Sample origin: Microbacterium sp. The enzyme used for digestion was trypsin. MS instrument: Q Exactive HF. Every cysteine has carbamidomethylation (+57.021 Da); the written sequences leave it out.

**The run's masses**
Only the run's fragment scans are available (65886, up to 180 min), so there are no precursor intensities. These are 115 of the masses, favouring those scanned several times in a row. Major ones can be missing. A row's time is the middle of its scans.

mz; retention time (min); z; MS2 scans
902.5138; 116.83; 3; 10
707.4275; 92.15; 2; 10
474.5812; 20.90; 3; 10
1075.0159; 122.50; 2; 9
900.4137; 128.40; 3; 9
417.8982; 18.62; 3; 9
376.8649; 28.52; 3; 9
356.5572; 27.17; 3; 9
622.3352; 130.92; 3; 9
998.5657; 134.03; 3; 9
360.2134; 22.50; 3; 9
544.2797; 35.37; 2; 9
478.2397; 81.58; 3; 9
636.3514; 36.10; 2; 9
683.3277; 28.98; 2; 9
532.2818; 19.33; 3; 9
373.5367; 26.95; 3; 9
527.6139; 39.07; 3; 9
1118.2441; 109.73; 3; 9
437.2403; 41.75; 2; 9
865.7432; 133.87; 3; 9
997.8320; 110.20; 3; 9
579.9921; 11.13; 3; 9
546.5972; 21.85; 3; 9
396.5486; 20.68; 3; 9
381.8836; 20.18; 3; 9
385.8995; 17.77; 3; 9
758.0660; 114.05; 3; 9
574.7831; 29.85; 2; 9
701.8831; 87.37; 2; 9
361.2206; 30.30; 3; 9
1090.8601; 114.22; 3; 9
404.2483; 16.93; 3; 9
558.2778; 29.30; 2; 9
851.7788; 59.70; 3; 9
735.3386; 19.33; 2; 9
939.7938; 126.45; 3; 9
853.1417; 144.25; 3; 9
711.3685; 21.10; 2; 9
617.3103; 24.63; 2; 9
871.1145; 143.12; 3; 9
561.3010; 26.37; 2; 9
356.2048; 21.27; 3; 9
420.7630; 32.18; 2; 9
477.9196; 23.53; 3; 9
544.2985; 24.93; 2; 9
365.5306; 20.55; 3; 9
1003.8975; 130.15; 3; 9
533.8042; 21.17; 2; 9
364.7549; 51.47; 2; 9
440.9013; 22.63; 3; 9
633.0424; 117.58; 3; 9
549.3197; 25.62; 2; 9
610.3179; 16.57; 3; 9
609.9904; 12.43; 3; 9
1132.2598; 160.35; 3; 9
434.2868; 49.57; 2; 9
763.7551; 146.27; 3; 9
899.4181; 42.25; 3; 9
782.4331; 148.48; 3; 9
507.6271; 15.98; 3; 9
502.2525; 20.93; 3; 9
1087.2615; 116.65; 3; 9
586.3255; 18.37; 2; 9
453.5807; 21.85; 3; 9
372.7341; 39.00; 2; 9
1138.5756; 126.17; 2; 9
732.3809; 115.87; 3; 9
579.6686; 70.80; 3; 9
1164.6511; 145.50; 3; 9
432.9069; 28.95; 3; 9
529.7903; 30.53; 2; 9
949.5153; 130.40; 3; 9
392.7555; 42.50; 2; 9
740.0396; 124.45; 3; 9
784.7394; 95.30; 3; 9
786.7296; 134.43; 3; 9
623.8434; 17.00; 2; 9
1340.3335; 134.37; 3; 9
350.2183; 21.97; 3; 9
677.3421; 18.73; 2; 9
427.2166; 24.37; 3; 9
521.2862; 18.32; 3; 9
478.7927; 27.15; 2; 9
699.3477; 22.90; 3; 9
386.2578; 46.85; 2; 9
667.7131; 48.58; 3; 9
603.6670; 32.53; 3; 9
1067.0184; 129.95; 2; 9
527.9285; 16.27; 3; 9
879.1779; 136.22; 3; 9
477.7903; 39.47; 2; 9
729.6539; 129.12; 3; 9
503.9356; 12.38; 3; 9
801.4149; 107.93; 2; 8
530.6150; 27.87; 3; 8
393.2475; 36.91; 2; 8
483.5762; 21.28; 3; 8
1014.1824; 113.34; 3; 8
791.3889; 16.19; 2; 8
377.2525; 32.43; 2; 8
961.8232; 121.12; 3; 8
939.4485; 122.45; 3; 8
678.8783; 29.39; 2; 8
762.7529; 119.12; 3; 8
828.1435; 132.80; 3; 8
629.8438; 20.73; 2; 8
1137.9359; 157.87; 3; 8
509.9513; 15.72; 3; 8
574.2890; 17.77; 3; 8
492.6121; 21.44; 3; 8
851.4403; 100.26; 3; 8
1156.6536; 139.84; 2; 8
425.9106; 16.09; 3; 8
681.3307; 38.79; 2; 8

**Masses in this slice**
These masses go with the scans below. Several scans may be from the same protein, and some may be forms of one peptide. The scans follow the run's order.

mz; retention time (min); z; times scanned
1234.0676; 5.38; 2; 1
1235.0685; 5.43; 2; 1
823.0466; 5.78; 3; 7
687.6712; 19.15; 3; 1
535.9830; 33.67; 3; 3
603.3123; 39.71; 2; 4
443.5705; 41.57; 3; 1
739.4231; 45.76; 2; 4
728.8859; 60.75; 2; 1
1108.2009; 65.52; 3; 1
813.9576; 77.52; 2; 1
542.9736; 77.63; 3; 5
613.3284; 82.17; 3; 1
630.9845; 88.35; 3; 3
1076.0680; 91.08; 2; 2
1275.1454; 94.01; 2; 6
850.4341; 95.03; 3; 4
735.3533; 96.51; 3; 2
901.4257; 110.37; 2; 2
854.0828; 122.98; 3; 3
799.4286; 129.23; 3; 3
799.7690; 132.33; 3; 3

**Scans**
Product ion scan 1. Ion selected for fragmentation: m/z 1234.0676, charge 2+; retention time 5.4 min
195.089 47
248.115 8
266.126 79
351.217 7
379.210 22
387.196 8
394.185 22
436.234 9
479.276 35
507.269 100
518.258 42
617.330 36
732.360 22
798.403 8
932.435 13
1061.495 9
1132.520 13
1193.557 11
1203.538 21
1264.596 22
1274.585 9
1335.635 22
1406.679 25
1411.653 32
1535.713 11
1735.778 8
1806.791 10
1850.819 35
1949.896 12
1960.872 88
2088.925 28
Best hit: GHAIGAPGHEEHAAAEAEDVNQEK (99%)
Source protein: F0F1 ATP synthase subunit alpha (atpA, A0ACD4B1R8, Microbacterium maritypicum)
Peak assignments: {"b2": 195.09, "b3-H2O": 248.12, "b3": 266.13, "a4": 351.22, "b4": 379.21, "y3-NH3": 387.20, "b5": 436.23, "a6": 479.28, "b6": 507.27, "y4": 518.26, "y5": 617.33, "y6": 732.36, "b9": 798.40, "y8": 932.44, "y9": 1061.50, "y10": 1132.52, "b12": 1193.56, "y11": 1203.54, "b13": 1264.60, "y12": 1274.59, "b14": 1335.64, "b15": 1406.68, "y13": 1411.65, "b16": 1535.71, "b18": 1735.78, "y16": 1806.79, "b19": 1850.82, "b20": 1949.90, "y18": 1960.87, "y20": 2088.93}

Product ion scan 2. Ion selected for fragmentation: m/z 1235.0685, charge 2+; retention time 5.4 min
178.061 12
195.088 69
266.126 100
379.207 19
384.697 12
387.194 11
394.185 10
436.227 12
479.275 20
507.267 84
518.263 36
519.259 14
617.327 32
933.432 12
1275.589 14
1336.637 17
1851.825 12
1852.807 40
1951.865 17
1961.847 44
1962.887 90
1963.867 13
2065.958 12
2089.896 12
Best hit: GHAIGAPGHEEHAAAEAEDVNQEK via the M+2 peak (65%); else GHAIGAPGHEEHAAAEAEDVN(+0.98)QEK via the M+1 peak (15%); else GHAIGAPGHEEHAAAEAEDVNQ(+0.98)EK via the M+1 peak (10%)
Source protein: F0F1 ATP synthase subunit alpha (atpA, A0ACD4B1R8, Microbacterium maritypicum)
Peak assignments, assuming the first: {"b2": 195.09, "b3": 266.13, "b4": 379.21, "y3-NH3": 387.19, "b5": 436.23, "a6": 479.28, "b6": 507.27, "y4": 518.26, "y5": 617.33}

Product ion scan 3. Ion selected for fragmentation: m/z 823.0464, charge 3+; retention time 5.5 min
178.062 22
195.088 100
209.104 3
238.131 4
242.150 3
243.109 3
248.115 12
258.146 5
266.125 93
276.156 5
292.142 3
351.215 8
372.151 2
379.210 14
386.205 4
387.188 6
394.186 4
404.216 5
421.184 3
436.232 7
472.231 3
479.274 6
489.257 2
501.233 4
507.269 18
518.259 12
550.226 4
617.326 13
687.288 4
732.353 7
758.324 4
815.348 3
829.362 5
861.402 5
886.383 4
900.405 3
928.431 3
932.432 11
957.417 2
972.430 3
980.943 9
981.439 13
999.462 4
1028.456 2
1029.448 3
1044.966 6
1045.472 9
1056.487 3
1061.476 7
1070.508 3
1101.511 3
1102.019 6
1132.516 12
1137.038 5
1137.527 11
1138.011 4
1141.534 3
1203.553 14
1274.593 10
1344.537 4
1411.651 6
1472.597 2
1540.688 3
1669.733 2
The same neutral mass as scan 1, at another charge and at about the same time. Recurring here: that scan's y5, y6, y8, y9, y10, y11, y12 and y13.
Best hit: GHAIGAPGHEEHAAAEAEDVNQEK (99%)
Source protein: F0F1 ATP synthase subunit alpha (atpA, A0ACD4B1R8, Microbacterium maritypicum)
Peak assignments: {"b2": 195.09, "internal-HA": 209.10, "a3": 238.13, "internal-AIG": 242.15, "internal-NQ": 243.11, "b3-H2O": 248.12, "y2-H2O": 258.15, "b3": 266.13, "y2": 276.16, "internal-PGH": 292.14, "a4": 351.22, "internal-NQE": 372.15, "b4": 379.21, "y3-H2O": 386.21, "y3-NH3": 387.19, "y3": 404.22, "internal-PGHE": 421.18, "b5": 436.23, "a6": 479.27, "b6-H2O": 489.26, "y4-NH3": 501.23, "b6": 507.27, "y4": 518.26, "internal-PGHEE": 550.23, "y5": 617.33, "internal-PGHEEH": 687.29, "y6": 732.35, "y7": 861.40, "y8": 932.43, "y18-NH3++": 972.43, "y18++": 980.94, "y18++ M+1": 981.44, "y20++": 1044.97, "y20++ M+1": 1045.47, "b11": 1056.49, "y9": 1061.48, "y21++": 1101.51, "y21++ M+1": 1102.02, "y10": 1132.52, "y22++": 1137.04, "y11": 1203.55, "y12": 1274.59, "y13": 1411.65, "y14": 1540.69, "y15": 1669.73}

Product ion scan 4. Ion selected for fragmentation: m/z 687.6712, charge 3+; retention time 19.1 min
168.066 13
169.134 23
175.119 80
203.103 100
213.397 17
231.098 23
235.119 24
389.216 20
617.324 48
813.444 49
Best hit: TEPHERPQDGTPVIDVDR (90%)
Peak assignments: {"y1": 175.12, "a2": 203.10, "b2": 231.10, "internal-PH": 235.12, "y3": 389.22, "y5": 617.32, "y7": 813.44}

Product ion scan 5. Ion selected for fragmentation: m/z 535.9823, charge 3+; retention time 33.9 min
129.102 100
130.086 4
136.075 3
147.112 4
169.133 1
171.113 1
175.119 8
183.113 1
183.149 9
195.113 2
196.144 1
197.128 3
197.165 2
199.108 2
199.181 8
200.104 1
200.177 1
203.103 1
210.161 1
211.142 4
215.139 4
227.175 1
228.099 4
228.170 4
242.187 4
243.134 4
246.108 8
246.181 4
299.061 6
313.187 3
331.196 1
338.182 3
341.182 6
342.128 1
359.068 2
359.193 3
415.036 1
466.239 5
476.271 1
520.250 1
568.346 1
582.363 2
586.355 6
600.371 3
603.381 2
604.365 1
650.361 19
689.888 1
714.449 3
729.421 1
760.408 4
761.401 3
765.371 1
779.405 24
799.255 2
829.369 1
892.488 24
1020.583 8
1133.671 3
Best hit: KVSGTLKLELAQYR (99%)
Source protein: F0F1 ATP synthase subunit alpha (atpA, A0ACD4B1R8, Microbacterium maritypicum)
Peak assignments: {"Y immonium": 136.08, "y1": 175.12, "a2": 200.18, "b2-H2O": 210.16, "b2-NH3": 211.14, "internal-SGT-H2O": 228.10, "b2": 228.17, "internal-SGT": 246.11, "internal-LAQ": 313.19, "y2": 338.18, "internal-SGTL": 359.19, "y3": 466.24, "y4-NH3": 520.25, "b6-H2O": 568.35, "b6": 586.36, "y5": 650.36, "y12++": 689.89, "b7": 714.45, "y6": 779.41, "y7": 892.49, "y8": 1020.58, "y9": 1133.67}

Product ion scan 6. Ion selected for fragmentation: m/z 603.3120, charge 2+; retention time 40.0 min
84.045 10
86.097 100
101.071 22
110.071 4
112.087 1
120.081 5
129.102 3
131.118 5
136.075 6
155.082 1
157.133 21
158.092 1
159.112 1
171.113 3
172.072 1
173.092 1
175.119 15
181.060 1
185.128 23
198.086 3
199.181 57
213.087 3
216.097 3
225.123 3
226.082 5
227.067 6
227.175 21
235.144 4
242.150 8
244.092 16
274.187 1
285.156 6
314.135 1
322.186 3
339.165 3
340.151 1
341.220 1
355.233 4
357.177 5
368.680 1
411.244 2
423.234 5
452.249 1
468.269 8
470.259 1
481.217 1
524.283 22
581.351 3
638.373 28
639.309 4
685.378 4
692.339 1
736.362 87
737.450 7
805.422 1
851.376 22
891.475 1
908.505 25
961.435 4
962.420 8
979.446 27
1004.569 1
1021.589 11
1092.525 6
Best hit: ILQDPDTTFR (99%)
Peak assignments: {"Q-NH3 immonium": 84.05, "L/I immonium": 86.10, "Q immonium": 101.07, "R-NH3 immonium": 112.09, "F immonium": 120.08, "y1-NH3": 158.09, "y1": 175.12, "a2": 199.18, "internal-DP": 213.09, "internal-QD-CO": 216.10, "b2": 227.18, "internal-LQ": 242.15, "internal-QD": 244.09, "internal-PDT": 314.14, "y2": 322.19, "b3": 355.23, "internal-LQD": 357.18, "y6++": 368.68, "y3": 423.23, "b4-H2O": 452.25, "b4": 470.26, "y8-H2O++": 481.22, "y4": 524.28, "y5": 639.31, "y6": 736.36, "y8-H2O": 961.44, "y8-NH3": 962.42, "y8": 979.45, "y9": 1092.53}

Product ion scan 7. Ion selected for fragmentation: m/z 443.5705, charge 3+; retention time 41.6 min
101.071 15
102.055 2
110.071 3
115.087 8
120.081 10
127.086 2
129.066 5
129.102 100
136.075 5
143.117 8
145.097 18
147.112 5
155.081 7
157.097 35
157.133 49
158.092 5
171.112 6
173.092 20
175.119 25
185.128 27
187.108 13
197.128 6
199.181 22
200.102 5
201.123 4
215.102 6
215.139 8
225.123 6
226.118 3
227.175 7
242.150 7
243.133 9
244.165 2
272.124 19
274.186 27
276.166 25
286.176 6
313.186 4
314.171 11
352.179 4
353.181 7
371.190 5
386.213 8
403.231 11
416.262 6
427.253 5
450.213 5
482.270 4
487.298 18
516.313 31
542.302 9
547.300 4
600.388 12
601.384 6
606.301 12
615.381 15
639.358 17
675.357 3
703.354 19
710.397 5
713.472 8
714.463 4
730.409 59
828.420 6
Best hit: ALELQAPGVM(+15.99)QR (99%)
Source protein: F0F1 ATP synthase subunit alpha (atpA, A0ACD4B1R8, Microbacterium maritypicum)
Peak assignments: {"Q immonium": 101.07, "E immonium": 102.06, "a2": 157.13, "y1-NH3": 158.09, "y1": 175.12, "b2": 185.13, "internal-APG": 226.12, "a3": 286.18, "internal-LQA": 313.19, "b3": 314.17, "y6++": 352.18, "internal-ELQ-H2O": 353.18, "internal-ELQ": 371.19, "y3-CH4SO": 386.21, "b4": 427.25, "y3": 450.21, "y5-CH4SO": 542.30, "y5": 606.30, "y6-CH4SO": 639.36, "y6": 703.35, "y7-CH4SO": 710.40}

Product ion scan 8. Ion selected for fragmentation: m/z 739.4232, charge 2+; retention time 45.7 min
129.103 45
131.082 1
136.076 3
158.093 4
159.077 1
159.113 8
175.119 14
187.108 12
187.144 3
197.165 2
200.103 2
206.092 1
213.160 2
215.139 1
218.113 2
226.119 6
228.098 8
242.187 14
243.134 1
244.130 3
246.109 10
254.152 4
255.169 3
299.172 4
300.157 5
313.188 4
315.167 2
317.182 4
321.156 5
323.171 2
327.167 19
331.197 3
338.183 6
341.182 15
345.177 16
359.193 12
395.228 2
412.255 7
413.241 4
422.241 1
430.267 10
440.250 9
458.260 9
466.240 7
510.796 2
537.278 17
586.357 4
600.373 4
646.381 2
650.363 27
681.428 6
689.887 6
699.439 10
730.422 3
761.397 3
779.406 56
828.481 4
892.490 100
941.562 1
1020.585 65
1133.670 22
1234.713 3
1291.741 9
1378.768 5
Against scan 5, this peptide measures about 128.09 Da lighter. Recurring here: that scan's y2, y3, y5, y6, y7, y8, y9 and y12++. Shifted by that mass: scan 5's b6 to 458.26 (b5 here), b7 to 586.36 (b6 here).
Best hit: VSGTLKLELAQYR (99%)
Source protein: F0F1 ATP synthase subunit alpha (atpA, A0ACD4B1R8, Microbacterium maritypicum)
Peak assignments: {"internal-GT-CO": 131.08, "Y immonium": 136.08, "y1-NH3": 158.09, "internal-GT": 159.08, "a2": 159.11, "y1": 175.12, "b2": 187.11, "internal-TL-CO": 187.14, "internal-AQ": 200.10, "internal-TL": 215.14, "b3-H2O": 226.12, "internal-SGT-H2O": 228.10, "internal-LK": 242.19, "internal-LE": 243.13, "b3": 244.13, "internal-SGT": 246.11, "internal-LAQ": 313.19, "a4": 317.18, "y2-NH3": 321.16, "b4-H2O": 327.17, "y2": 338.18, "b4": 345.18, "internal-SGTL": 359.19, "a5": 430.27, "b5-H2O": 440.25, "b5": 458.26, "y3": 466.24, "y8++": 510.80, "y4": 537.28, "b6": 586.36, "y5": 650.36, "b7-H2O": 681.43, "y12++": 689.89, "b7": 699.44, "prec-H2O++": 730.42, "y6-H2O": 761.40, "y6": 779.41, "b8": 828.48, "y7": 892.49, "b9": 941.56, "y8": 1020.59, "y9": 1133.67, "y10": 1234.71, "y11": 1291.74, "y12": 1378.77}

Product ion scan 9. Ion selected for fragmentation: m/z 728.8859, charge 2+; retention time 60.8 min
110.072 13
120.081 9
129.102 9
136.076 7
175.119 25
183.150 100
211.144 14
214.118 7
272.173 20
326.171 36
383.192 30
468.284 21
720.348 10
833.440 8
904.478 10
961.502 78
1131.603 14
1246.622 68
Best hit: PIDGLGAIETESVR (99%)
Source protein: F0F1 ATP synthase subunit alpha (atpA, A0ACD4B1R8, Microbacterium maritypicum)
Peak assignments: {"y1": 175.12, "a2": 183.15, "b2": 211.14, "b3": 326.17, "b4": 383.19, "y6": 720.35, "y7": 833.44, "y8": 904.48, "y9": 961.50, "y11": 1131.60, "y12": 1246.62}

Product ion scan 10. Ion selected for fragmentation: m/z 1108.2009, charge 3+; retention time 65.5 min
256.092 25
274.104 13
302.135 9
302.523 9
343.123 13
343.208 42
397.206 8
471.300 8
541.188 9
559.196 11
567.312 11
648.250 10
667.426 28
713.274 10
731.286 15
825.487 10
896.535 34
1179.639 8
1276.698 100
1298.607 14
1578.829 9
Best hit: DASSSEATPIADAVTAEETAEPAPDASAPVKPAR (90%)
Peak assignments: {"b3-H2O": 256.09, "b3": 274.10, "internal-EAT": 302.14, "b4-H2O": 343.12, "y3": 343.21, "internal-PIAD": 397.21, "y4": 471.30, "b6-H2O": 559.20, "internal-PIADAV": 567.31, "b7": 648.25, "y6": 667.43, "b8-H2O": 731.29, "y8": 825.49, "y9": 896.54, "y12": 1179.64, "y13": 1276.70}

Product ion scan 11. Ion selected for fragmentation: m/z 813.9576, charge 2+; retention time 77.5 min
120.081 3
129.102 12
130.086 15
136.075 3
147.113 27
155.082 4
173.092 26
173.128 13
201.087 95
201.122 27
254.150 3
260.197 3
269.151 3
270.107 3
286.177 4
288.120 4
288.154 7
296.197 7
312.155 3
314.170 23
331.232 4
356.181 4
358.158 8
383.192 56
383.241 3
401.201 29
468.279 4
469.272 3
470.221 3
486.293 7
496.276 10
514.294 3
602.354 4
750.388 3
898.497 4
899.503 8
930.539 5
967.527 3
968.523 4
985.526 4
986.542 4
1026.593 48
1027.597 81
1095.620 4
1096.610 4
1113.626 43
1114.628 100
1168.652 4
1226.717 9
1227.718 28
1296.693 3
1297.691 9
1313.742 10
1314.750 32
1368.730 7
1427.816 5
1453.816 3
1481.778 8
Best hit: AELSISPDVIRDALK (99%)
Source protein: F0F1 ATP synthase subunit alpha (atpA, A0ACD4B1R8, Microbacterium maritypicum)
Peak assignments: {"y1-H2O": 129.10, "y1-NH3": 130.09, "y1": 147.11, "a2": 173.09, "internal-LS-CO": 173.13, "b2": 201.09, "internal-LS": 201.12, "y2": 260.20, "a3": 286.18, "internal-SIS": 288.15, "internal-PDV": 312.16, "b3": 314.17, "y3": 331.23, "b4-H2O": 383.19, "b4": 401.20, "a5": 486.29, "b5-H2O": 496.28, "b5": 514.29, "y5": 602.35, "y9": 1026.59, "y10-H2O": 1095.62, "y10-NH3": 1096.61, "y10": 1113.63, "y11": 1226.72, "b12": 1296.69, "y12": 1313.74}

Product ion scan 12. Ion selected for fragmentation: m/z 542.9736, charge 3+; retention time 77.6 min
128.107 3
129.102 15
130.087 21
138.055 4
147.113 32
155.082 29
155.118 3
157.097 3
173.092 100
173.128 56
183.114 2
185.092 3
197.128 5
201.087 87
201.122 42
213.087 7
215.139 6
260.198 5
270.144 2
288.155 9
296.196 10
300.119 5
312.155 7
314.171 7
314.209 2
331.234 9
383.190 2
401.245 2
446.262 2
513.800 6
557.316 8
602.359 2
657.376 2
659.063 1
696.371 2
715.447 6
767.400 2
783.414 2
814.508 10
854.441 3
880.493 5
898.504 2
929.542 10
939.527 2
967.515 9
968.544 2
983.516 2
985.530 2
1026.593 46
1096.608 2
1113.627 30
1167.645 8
Same neutral mass as scan 11, at another charge and at about the same time. Shared peaks include that scan's b2, b3, y1, y2, y3, y5, y9 and y10.
Best hit: AELSISPDVIRDALK (99%)
Source protein: F0F1 ATP synthase subunit alpha (atpA, A0ACD4B1R8, Microbacterium maritypicum)
Peak assignments: {"y1-H2O": 129.10, "y1-NH3": 130.09, "y1": 147.11, "internal-SP-CO": 157.10, "a2": 173.09, "internal-LS-CO": 173.13, "internal-LS-H2O": 183.11, "internal-SP": 185.09, "b2": 201.09, "internal-LS": 201.12, "internal-PD": 213.09, "y2": 260.20, "internal-SIS-H2O": 270.14, "internal-SIS": 288.16, "internal-SPD": 300.12, "internal-PDV": 312.16, "b3": 314.17, "y3-NH3": 314.21, "y3": 331.23, "b4-H2O": 383.19, "y4": 446.26, "y9++": 513.80, "y10++": 557.32, "y5": 602.36, "y12++": 657.38, "internal-PDVIRD": 696.37, "y6": 715.45, "y7": 814.51, "y8": 929.54, "y9": 1026.59, "y10-NH3": 1096.61, "y10": 1113.63}

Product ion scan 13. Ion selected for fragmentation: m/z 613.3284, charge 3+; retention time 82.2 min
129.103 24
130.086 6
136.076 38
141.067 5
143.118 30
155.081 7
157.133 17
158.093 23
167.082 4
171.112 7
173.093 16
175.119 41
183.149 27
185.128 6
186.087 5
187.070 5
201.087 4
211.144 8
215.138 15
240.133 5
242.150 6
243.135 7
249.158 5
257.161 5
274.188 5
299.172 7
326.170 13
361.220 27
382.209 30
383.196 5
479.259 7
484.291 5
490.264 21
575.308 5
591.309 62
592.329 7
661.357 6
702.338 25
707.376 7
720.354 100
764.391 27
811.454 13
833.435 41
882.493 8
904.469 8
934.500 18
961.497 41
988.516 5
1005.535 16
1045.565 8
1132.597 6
Relative to scan 9, the neutral mass is about 381.21 Da heavier. Shared peaks include scan 9's b2, y1, y6, y7, y8 and y9. Moved by the same mass: that scan's b3 to 707.38 (b7 here), b4 to 764.39 (b8 here).
Best hit: PLGNPIDGLGAIETESVR (99%)
Source protein: F0F1 ATP synthase subunit alpha (atpA, A0ACD4B1R8, Microbacterium maritypicum)
Peak assignments: {"internal-LG-CO": 143.12, "internal-AI-CO": 157.13, "y1-NH3": 158.09, "internal-LG": 171.11, "y1": 175.12, "a2": 183.15, "internal-AI": 185.13, "b2": 211.14, "internal-IE-CO": 215.14, "internal-LGA": 242.15, "internal-IE": 243.14, "y2-NH3": 257.16, "y2": 274.19, "internal-GLGA": 299.17, "internal-PID": 326.17, "y3": 361.22, "b4": 382.21, "internal-PIDG": 383.20, "b5": 479.26, "y4": 490.26, "y5": 591.31, "y6-H2O": 702.34, "b7": 707.38, "y6": 720.35, "b8": 764.39, "y7": 833.44, "y8": 904.47, "b10": 934.50, "y9": 961.50, "b11-NH3": 988.52, "b11": 1005.54}

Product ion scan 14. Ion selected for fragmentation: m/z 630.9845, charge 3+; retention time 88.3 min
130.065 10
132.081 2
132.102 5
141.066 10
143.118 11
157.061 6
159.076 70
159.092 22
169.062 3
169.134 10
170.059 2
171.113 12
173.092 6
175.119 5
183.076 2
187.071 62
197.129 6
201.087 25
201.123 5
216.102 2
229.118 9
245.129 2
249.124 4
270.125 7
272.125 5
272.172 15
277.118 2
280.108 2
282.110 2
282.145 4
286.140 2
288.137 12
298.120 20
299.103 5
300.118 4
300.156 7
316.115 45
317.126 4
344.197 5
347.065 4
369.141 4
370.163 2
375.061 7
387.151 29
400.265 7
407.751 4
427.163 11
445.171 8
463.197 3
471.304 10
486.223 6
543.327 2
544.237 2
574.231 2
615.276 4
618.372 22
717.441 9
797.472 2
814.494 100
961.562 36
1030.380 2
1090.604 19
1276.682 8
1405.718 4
Best hit: DAEAVEWEFPVFAKPR (99%)
Peak assignments: {"internal-AV-CO": 143.12, "a2": 159.08, "W immonium": 159.09, "b2-H2O": 169.06, "internal-PV-CO": 169.13, "internal-AV": 171.11, "internal-AE-CO": 173.09, "y1": 175.12, "internal-AE-H2O": 183.08, "b2": 187.07, "internal-PV": 197.13, "internal-AE": 201.09, "internal-VE-CO": 201.12, "internal-VE": 229.12, "internal-FP": 245.13, "internal-EF-CO": 249.12, "internal-AEA": 272.13, "y2": 272.17, "internal-EF": 277.12, "internal-EAV-H2O": 282.15, "internal-EAV": 300.16, "b3": 316.12, "internal-FPV": 344.20, "b4-H2O": 369.14, "b4": 387.15, "y3": 400.27, "y7++": 407.75, "internal-EWE-H2O": 427.16, "internal-EWE": 445.17, "internal-WEF": 463.20, "y4": 471.30, "b5": 486.22, "internal-PVFAK": 543.33, "internal-VEWE": 544.24, "y5": 618.37, "y6": 717.44, "y7-NH3": 797.47, "y7": 814.49, "y8": 961.56, "y9": 1090.60, "y10": 1276.68, "y11": 1405.72}

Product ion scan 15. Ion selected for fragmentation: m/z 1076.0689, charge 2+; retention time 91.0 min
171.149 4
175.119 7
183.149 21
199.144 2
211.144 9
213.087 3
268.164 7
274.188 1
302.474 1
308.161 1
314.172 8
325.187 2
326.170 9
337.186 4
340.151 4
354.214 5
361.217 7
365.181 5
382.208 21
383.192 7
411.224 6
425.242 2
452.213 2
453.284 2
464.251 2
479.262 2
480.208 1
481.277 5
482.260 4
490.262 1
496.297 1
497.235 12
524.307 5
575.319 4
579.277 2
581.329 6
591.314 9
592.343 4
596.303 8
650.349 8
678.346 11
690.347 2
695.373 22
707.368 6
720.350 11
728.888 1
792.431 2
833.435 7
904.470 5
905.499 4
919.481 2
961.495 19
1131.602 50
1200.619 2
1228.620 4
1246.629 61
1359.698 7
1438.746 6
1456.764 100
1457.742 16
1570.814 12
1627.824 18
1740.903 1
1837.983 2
Against scan 13, this peptide measures about 313.16 Da heavier. The peaks in common include that scan's y2, y3, y4, y5, y6, y7, y8 and y9. Moved by the same mass: scan 13's b2 to 524.31 (b5 here), b4 to 695.37 (b7 here), b5 to 792.43 (b8 here).
Best hit: VVDPLGNPIDGLGAIETESVR (99%)
Source protein: F0F1 ATP synthase subunit alpha (atpA, A0ACD4B1R8, Microbacterium maritypicum)
Peak assignments: {"a2": 171.15, "y1": 175.12, "internal-PL-CO": 183.15, "b2": 199.14, "internal-PL": 211.14, "internal-DP": 213.09, "internal-PLG": 268.16, "y2": 274.19, "b3": 314.17, "internal-NPI": 325.19, "internal-DPL": 326.17, "y3": 361.22, "internal-PLGN": 382.21, "internal-DPLG": 383.19, "b4": 411.22, "internal-VDPL": 425.24, "internal-PLGNP": 479.26, "y4": 490.26, "b5": 524.31, "b6": 581.33, "y5": 591.31, "internal-PLGNPI": 592.34, "b7-NH3": 678.35, "b7": 695.37, "y6": 720.35, "y14++": 728.89, "b8": 792.43, "y7": 833.44, "y8": 904.47, "b9": 905.50, "y18++": 919.48, "y9": 961.50, "y11": 1131.60, "y12-H2O": 1228.62, "y12": 1246.63, "y13": 1359.70, "y14-H2O": 1438.75, "y14": 1456.76, "y15": 1570.81, "y16": 1627.82, "y17": 1740.90, "y18": 1837.98}

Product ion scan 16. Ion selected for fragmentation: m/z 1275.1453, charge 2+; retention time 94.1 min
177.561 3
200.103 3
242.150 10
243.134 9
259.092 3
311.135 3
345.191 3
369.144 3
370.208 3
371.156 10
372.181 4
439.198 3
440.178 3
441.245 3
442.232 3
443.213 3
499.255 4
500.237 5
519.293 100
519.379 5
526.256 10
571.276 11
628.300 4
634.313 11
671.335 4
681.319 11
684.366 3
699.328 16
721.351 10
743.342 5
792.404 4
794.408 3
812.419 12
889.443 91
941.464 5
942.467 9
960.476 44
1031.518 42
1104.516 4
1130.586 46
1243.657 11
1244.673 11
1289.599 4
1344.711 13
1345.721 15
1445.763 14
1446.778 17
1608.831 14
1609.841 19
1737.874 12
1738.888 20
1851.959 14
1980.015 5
Best hit: GALEEAGALEYTTIVAAPASDPAGFK (99%)
Source protein: F0F1 ATP synthase subunit alpha (atpA, A0ACD4B1R8, Microbacterium maritypicum)
Peak assignments: {"internal-AGA": 200.10, "b3": 242.15, "internal-LE": 243.13, "internal-EE": 259.09, "internal-PASD": 371.16, "internal-ALEE": 443.21, "b5": 500.24, "y5": 519.29, "b6": 571.28, "b7": 628.30, "y6": 634.31, "a8": 671.34, "b8-H2O": 681.32, "b8": 699.33, "y7": 721.35, "y8": 792.40, "b9-H2O": 794.41, "b9": 812.42, "y9": 889.44, "b10": 941.46, "y10-H2O": 942.47, "y10": 960.48, "y11": 1031.52, "b11": 1104.52, "y12": 1130.59, "y13": 1243.66, "y14": 1344.71, "y14 M+1": 1345.72, "y15": 1445.76, "y15 M+1": 1446.78, "y16": 1608.83, "y16 M+1": 1609.84, "y17": 1737.87, "y17 M+1": 1738.89}

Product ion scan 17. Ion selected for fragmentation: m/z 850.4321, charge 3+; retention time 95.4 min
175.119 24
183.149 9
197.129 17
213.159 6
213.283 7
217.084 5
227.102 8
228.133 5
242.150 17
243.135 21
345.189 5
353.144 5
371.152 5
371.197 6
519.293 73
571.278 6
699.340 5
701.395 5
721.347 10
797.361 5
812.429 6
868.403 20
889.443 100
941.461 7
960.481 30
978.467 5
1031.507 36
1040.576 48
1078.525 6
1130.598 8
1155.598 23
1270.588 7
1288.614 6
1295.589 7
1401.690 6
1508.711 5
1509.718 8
Same neutral mass as scan 16, in a different charge state. Shared peaks include that scan's b9, b10, y5, y7, y9, y10, y11 and y12.
Best hit: GALEEAGALEYTTIVAAPASDPAGFK (90%)
Source protein: F0F1 ATP synthase subunit alpha (atpA, A0ACD4B1R8, Microbacterium maritypicum)
Peak assignments: {"internal-IV": 213.16, "b3": 242.15, "internal-LE": 243.14, "b4": 371.20, "y5": 519.29, "b6": 571.28, "b8": 699.34, "y7": 721.35, "b9": 812.43, "y9": 889.44, "b10": 941.46, "y10": 960.48, "y11": 1031.51, "y12": 1130.60, "b13-H2O": 1288.61, "b14-H2O": 1401.69}
Likely interfering peptide: TDRYFNAPLSEVDPEIAQVLDR, charge 3, m/z 850.10; its peaks: y1 175.12, b2 217.08, y6 701.40, b6 797.36, b7 868.40, y9 1040.58, y10 1155.60, b13 1508.71

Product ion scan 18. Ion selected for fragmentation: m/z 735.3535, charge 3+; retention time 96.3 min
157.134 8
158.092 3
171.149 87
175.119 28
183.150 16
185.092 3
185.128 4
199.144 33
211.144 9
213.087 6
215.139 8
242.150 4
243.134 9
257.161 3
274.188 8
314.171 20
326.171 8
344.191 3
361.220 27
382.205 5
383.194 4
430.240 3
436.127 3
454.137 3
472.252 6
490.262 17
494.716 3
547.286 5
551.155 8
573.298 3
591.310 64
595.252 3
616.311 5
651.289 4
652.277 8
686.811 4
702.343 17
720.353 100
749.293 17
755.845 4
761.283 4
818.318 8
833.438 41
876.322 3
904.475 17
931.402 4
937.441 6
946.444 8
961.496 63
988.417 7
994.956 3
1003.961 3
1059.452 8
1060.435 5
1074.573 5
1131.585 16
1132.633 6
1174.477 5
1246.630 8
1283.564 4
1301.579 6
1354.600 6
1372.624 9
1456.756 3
Best hit: unidentified

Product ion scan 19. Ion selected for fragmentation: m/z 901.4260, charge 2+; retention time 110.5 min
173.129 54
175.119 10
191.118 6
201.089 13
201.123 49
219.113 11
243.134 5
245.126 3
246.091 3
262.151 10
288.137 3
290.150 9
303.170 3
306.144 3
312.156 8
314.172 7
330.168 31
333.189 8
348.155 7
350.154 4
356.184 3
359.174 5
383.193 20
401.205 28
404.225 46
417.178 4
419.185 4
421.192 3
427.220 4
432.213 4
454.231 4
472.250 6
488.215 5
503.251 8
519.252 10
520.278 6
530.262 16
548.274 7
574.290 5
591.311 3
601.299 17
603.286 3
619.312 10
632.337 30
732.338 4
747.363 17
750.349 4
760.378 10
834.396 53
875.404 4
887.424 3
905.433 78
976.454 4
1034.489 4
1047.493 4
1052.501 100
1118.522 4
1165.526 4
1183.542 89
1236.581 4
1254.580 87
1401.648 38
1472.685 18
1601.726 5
Best hit: SLEAFAMFASDLDAASR (99%)
Source protein: F0F1 ATP synthase subunit alpha (atpA, A0ACD4B1R8, Microbacterium maritypicum)
Peak assignments: {"a2": 173.13, "y1": 175.12, "internal-AF-CO": 191.12, "internal-EA": 201.09, "b2": 201.12, "internal-AF": 219.11, "internal-LE": 243.13, "y2-NH3": 245.13, "y2": 262.15, "internal-FAS-H2O": 288.14, "internal-AFA": 290.15, "internal-FAS": 306.14, "b3-H2O": 312.16, "internal-LEA": 314.17, "b3": 330.17, "y3": 333.19, "internal-EAF": 348.16, "internal-FAM": 350.15, "b4-H2O": 383.19, "b4": 401.21, "y4": 404.23, "internal-AFAM": 421.19, "y5": 519.25, "a5": 520.28, "b5-H2O": 530.26, "b5": 548.27, "a6": 591.31, "b6-H2O": 601.30, "b6": 619.31, "y6": 632.34, "b7-H2O": 732.34, "y7": 747.36, "b7": 750.35, "y8": 834.40, "y9-H2O": 887.42, "y9": 905.43, "y10-H2O": 1034.49, "y10": 1052.50, "y11-H2O": 1165.53, "y11": 1183.54, "y12": 1254.58, "y13": 1401.65, "y14": 1472.69, "y15": 1601.73}
Likely interfering peptide: NMITGAAQMDGAILVVAATDGPMAQTR, charge 3, m/z 901.78; its peaks: b2 246.09, b3 359.17, y7 760.38, y8 875.40, y9 976.45, y10 1047.49, y11 1118.52

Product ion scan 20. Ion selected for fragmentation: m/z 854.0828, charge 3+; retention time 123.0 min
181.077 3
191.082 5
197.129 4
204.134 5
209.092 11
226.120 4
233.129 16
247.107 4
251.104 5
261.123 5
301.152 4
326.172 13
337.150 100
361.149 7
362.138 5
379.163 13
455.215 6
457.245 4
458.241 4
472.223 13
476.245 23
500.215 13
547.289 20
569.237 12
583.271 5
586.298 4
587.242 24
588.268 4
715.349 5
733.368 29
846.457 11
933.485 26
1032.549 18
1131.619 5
Best hit: (-17.03)-QPQYSPYPVEEQVVSIWAGTNGK (99%)
Source protein: F0F1 ATP synthase subunit alpha (atpA, A0ACD4B1R8, Microbacterium maritypicum)
Peak assignments: {"b2-H2O": 191.08, "internal-PV": 197.13, "y2": 204.13, "b2": 209.09, "internal-PQ": 226.12, "internal-PY-CO": 233.13, "internal-YS": 251.10, "internal-PY": 261.12, "y3-NH3": 301.15, "internal-PVE": 326.17, "b3": 337.15, "internal-QYS-H2O": 361.15, "internal-QYS": 379.16, "internal-PVEE": 455.22, "internal-PYPV": 457.25, "y5-H2O": 458.24, "a4": 472.22, "y5": 476.25, "b4": 500.22, "y6": 547.29, "b5-H2O": 569.24, "internal-PVEEQ": 583.27, "b5": 587.24, "y7-H2O": 715.35, "y7": 733.37, "y8": 846.46, "y9": 933.49, "y10": 1032.55, "y11": 1131.62}

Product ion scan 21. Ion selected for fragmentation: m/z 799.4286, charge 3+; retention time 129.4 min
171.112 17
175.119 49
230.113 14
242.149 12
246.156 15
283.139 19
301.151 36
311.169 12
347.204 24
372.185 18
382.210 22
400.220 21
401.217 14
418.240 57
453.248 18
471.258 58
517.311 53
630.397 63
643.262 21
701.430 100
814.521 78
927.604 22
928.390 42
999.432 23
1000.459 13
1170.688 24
Best hit: VASAAAPASEEELGDALLALVATAR (98%)
Peak assignments: {"b2": 171.11, "y1": 175.12, "internal-ASA": 230.11, "y2": 246.16, "internal-ASAA": 301.15, "b4-H2O": 311.17, "y3": 347.20, "b5-H2O": 382.21, "b5": 400.22, "y4-NH3": 401.22, "y4": 418.24, "b6-H2O": 453.25, "b6": 471.26, "y5": 517.31, "y6": 630.40, "internal-PASEEE": 643.26, "y7": 701.43, "y8": 814.52, "y9": 927.60, "y12": 1170.69}

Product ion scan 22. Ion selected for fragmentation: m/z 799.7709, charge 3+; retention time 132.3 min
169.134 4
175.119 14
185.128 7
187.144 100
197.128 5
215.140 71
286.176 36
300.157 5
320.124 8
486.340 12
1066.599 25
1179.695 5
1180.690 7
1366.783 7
Best hit: TLAIDGFISNWISHQIDVIVR (90%)
Peak assignments: {"y1": 175.12, "internal-LA": 185.13, "a2": 187.14, "b2-H2O": 197.13, "b2": 215.14, "b3": 286.18, "internal-AID": 300.16, "internal-DGF": 320.12, "y4": 486.34, "y9": 1066.60, "y10": 1179.70, "y10 M+1": 1180.69}

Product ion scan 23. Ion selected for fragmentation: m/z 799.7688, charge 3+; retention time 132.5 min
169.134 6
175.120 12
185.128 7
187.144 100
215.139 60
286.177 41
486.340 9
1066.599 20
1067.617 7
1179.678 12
The same precursor as scan 22 and at about the same time. The peaks in common include scan 22's b2, b3, y1, y4, y9 and y10.
Best hit: TLAIDGFISNWISHQIDVIVR (90%)
Peak assignments: {"y1": 175.12, "internal-LA": 185.13, "a2": 187.14, "b2": 215.14, "b3": 286.18, "y4": 486.34, "y9": 1066.60, "y10": 1179.68}

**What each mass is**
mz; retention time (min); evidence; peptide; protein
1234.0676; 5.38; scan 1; GHAIGAPGHEEHAAAEAEDVNQEK; atpA
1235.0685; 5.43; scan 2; GHAIGAPGHEEHAAAEAEDVNQEK via the M+2 peak (uncertain); atpA
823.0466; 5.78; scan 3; GHAIGAPGHEEHAAAEAEDVNQEK; atpA
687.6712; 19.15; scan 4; TEPHERPQDGTPVIDVDR; -
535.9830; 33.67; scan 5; KVSGTLKLELAQYR; atpA
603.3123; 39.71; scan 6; ILQDPDTTFR; -
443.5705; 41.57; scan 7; ALELQAPGVM(+15.99)QR; atpA
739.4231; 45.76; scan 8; VSGTLKLELAQYR; atpA
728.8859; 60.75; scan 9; PIDGLGAIETESVR; atpA
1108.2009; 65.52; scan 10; DASSSEATPIADAVTAEETAEPAPDASAPVKPAR; -
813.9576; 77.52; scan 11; AELSISPDVIRDALK; atpA
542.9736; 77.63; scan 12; AELSISPDVIRDALK; atpA
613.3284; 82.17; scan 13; PLGNPIDGLGAIETESVR; atpA
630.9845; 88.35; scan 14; DAEAVEWEFPVFAKPR; -
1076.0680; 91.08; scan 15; VVDPLGNPIDGLGAIETESVR; atpA
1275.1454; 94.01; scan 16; GALEEAGALEYTTIVAAPASDPAGFK; atpA
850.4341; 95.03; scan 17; GALEEAGALEYTTIVAAPASDPAGFK; atpA
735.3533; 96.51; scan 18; unknown; -
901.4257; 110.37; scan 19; SLEAFAMFASDLDAASR; atpA
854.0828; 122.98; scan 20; (-17.03)-QPQYSPYPVEEQVVSIWAGTNGK; atpA
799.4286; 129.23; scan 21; VASAAAPASEEELGDALLALVATAR; -
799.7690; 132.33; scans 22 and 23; TLAIDGFISNWISHQIDVIVR; -

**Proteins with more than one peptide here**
- Scans 1, 2, 3, 5, 7, 8, 9, 11, 12, 13, 15, 16, 17, 19 and 20: 11 peptides of F0F1 ATP synthase subunit alpha (atpA, A0ACD4B1R8, Microbacterium maritypicum). These scans cover residues 2-16, 111-143, 222-247, 389-419, 434-456 and 516-539 of its 546 residues.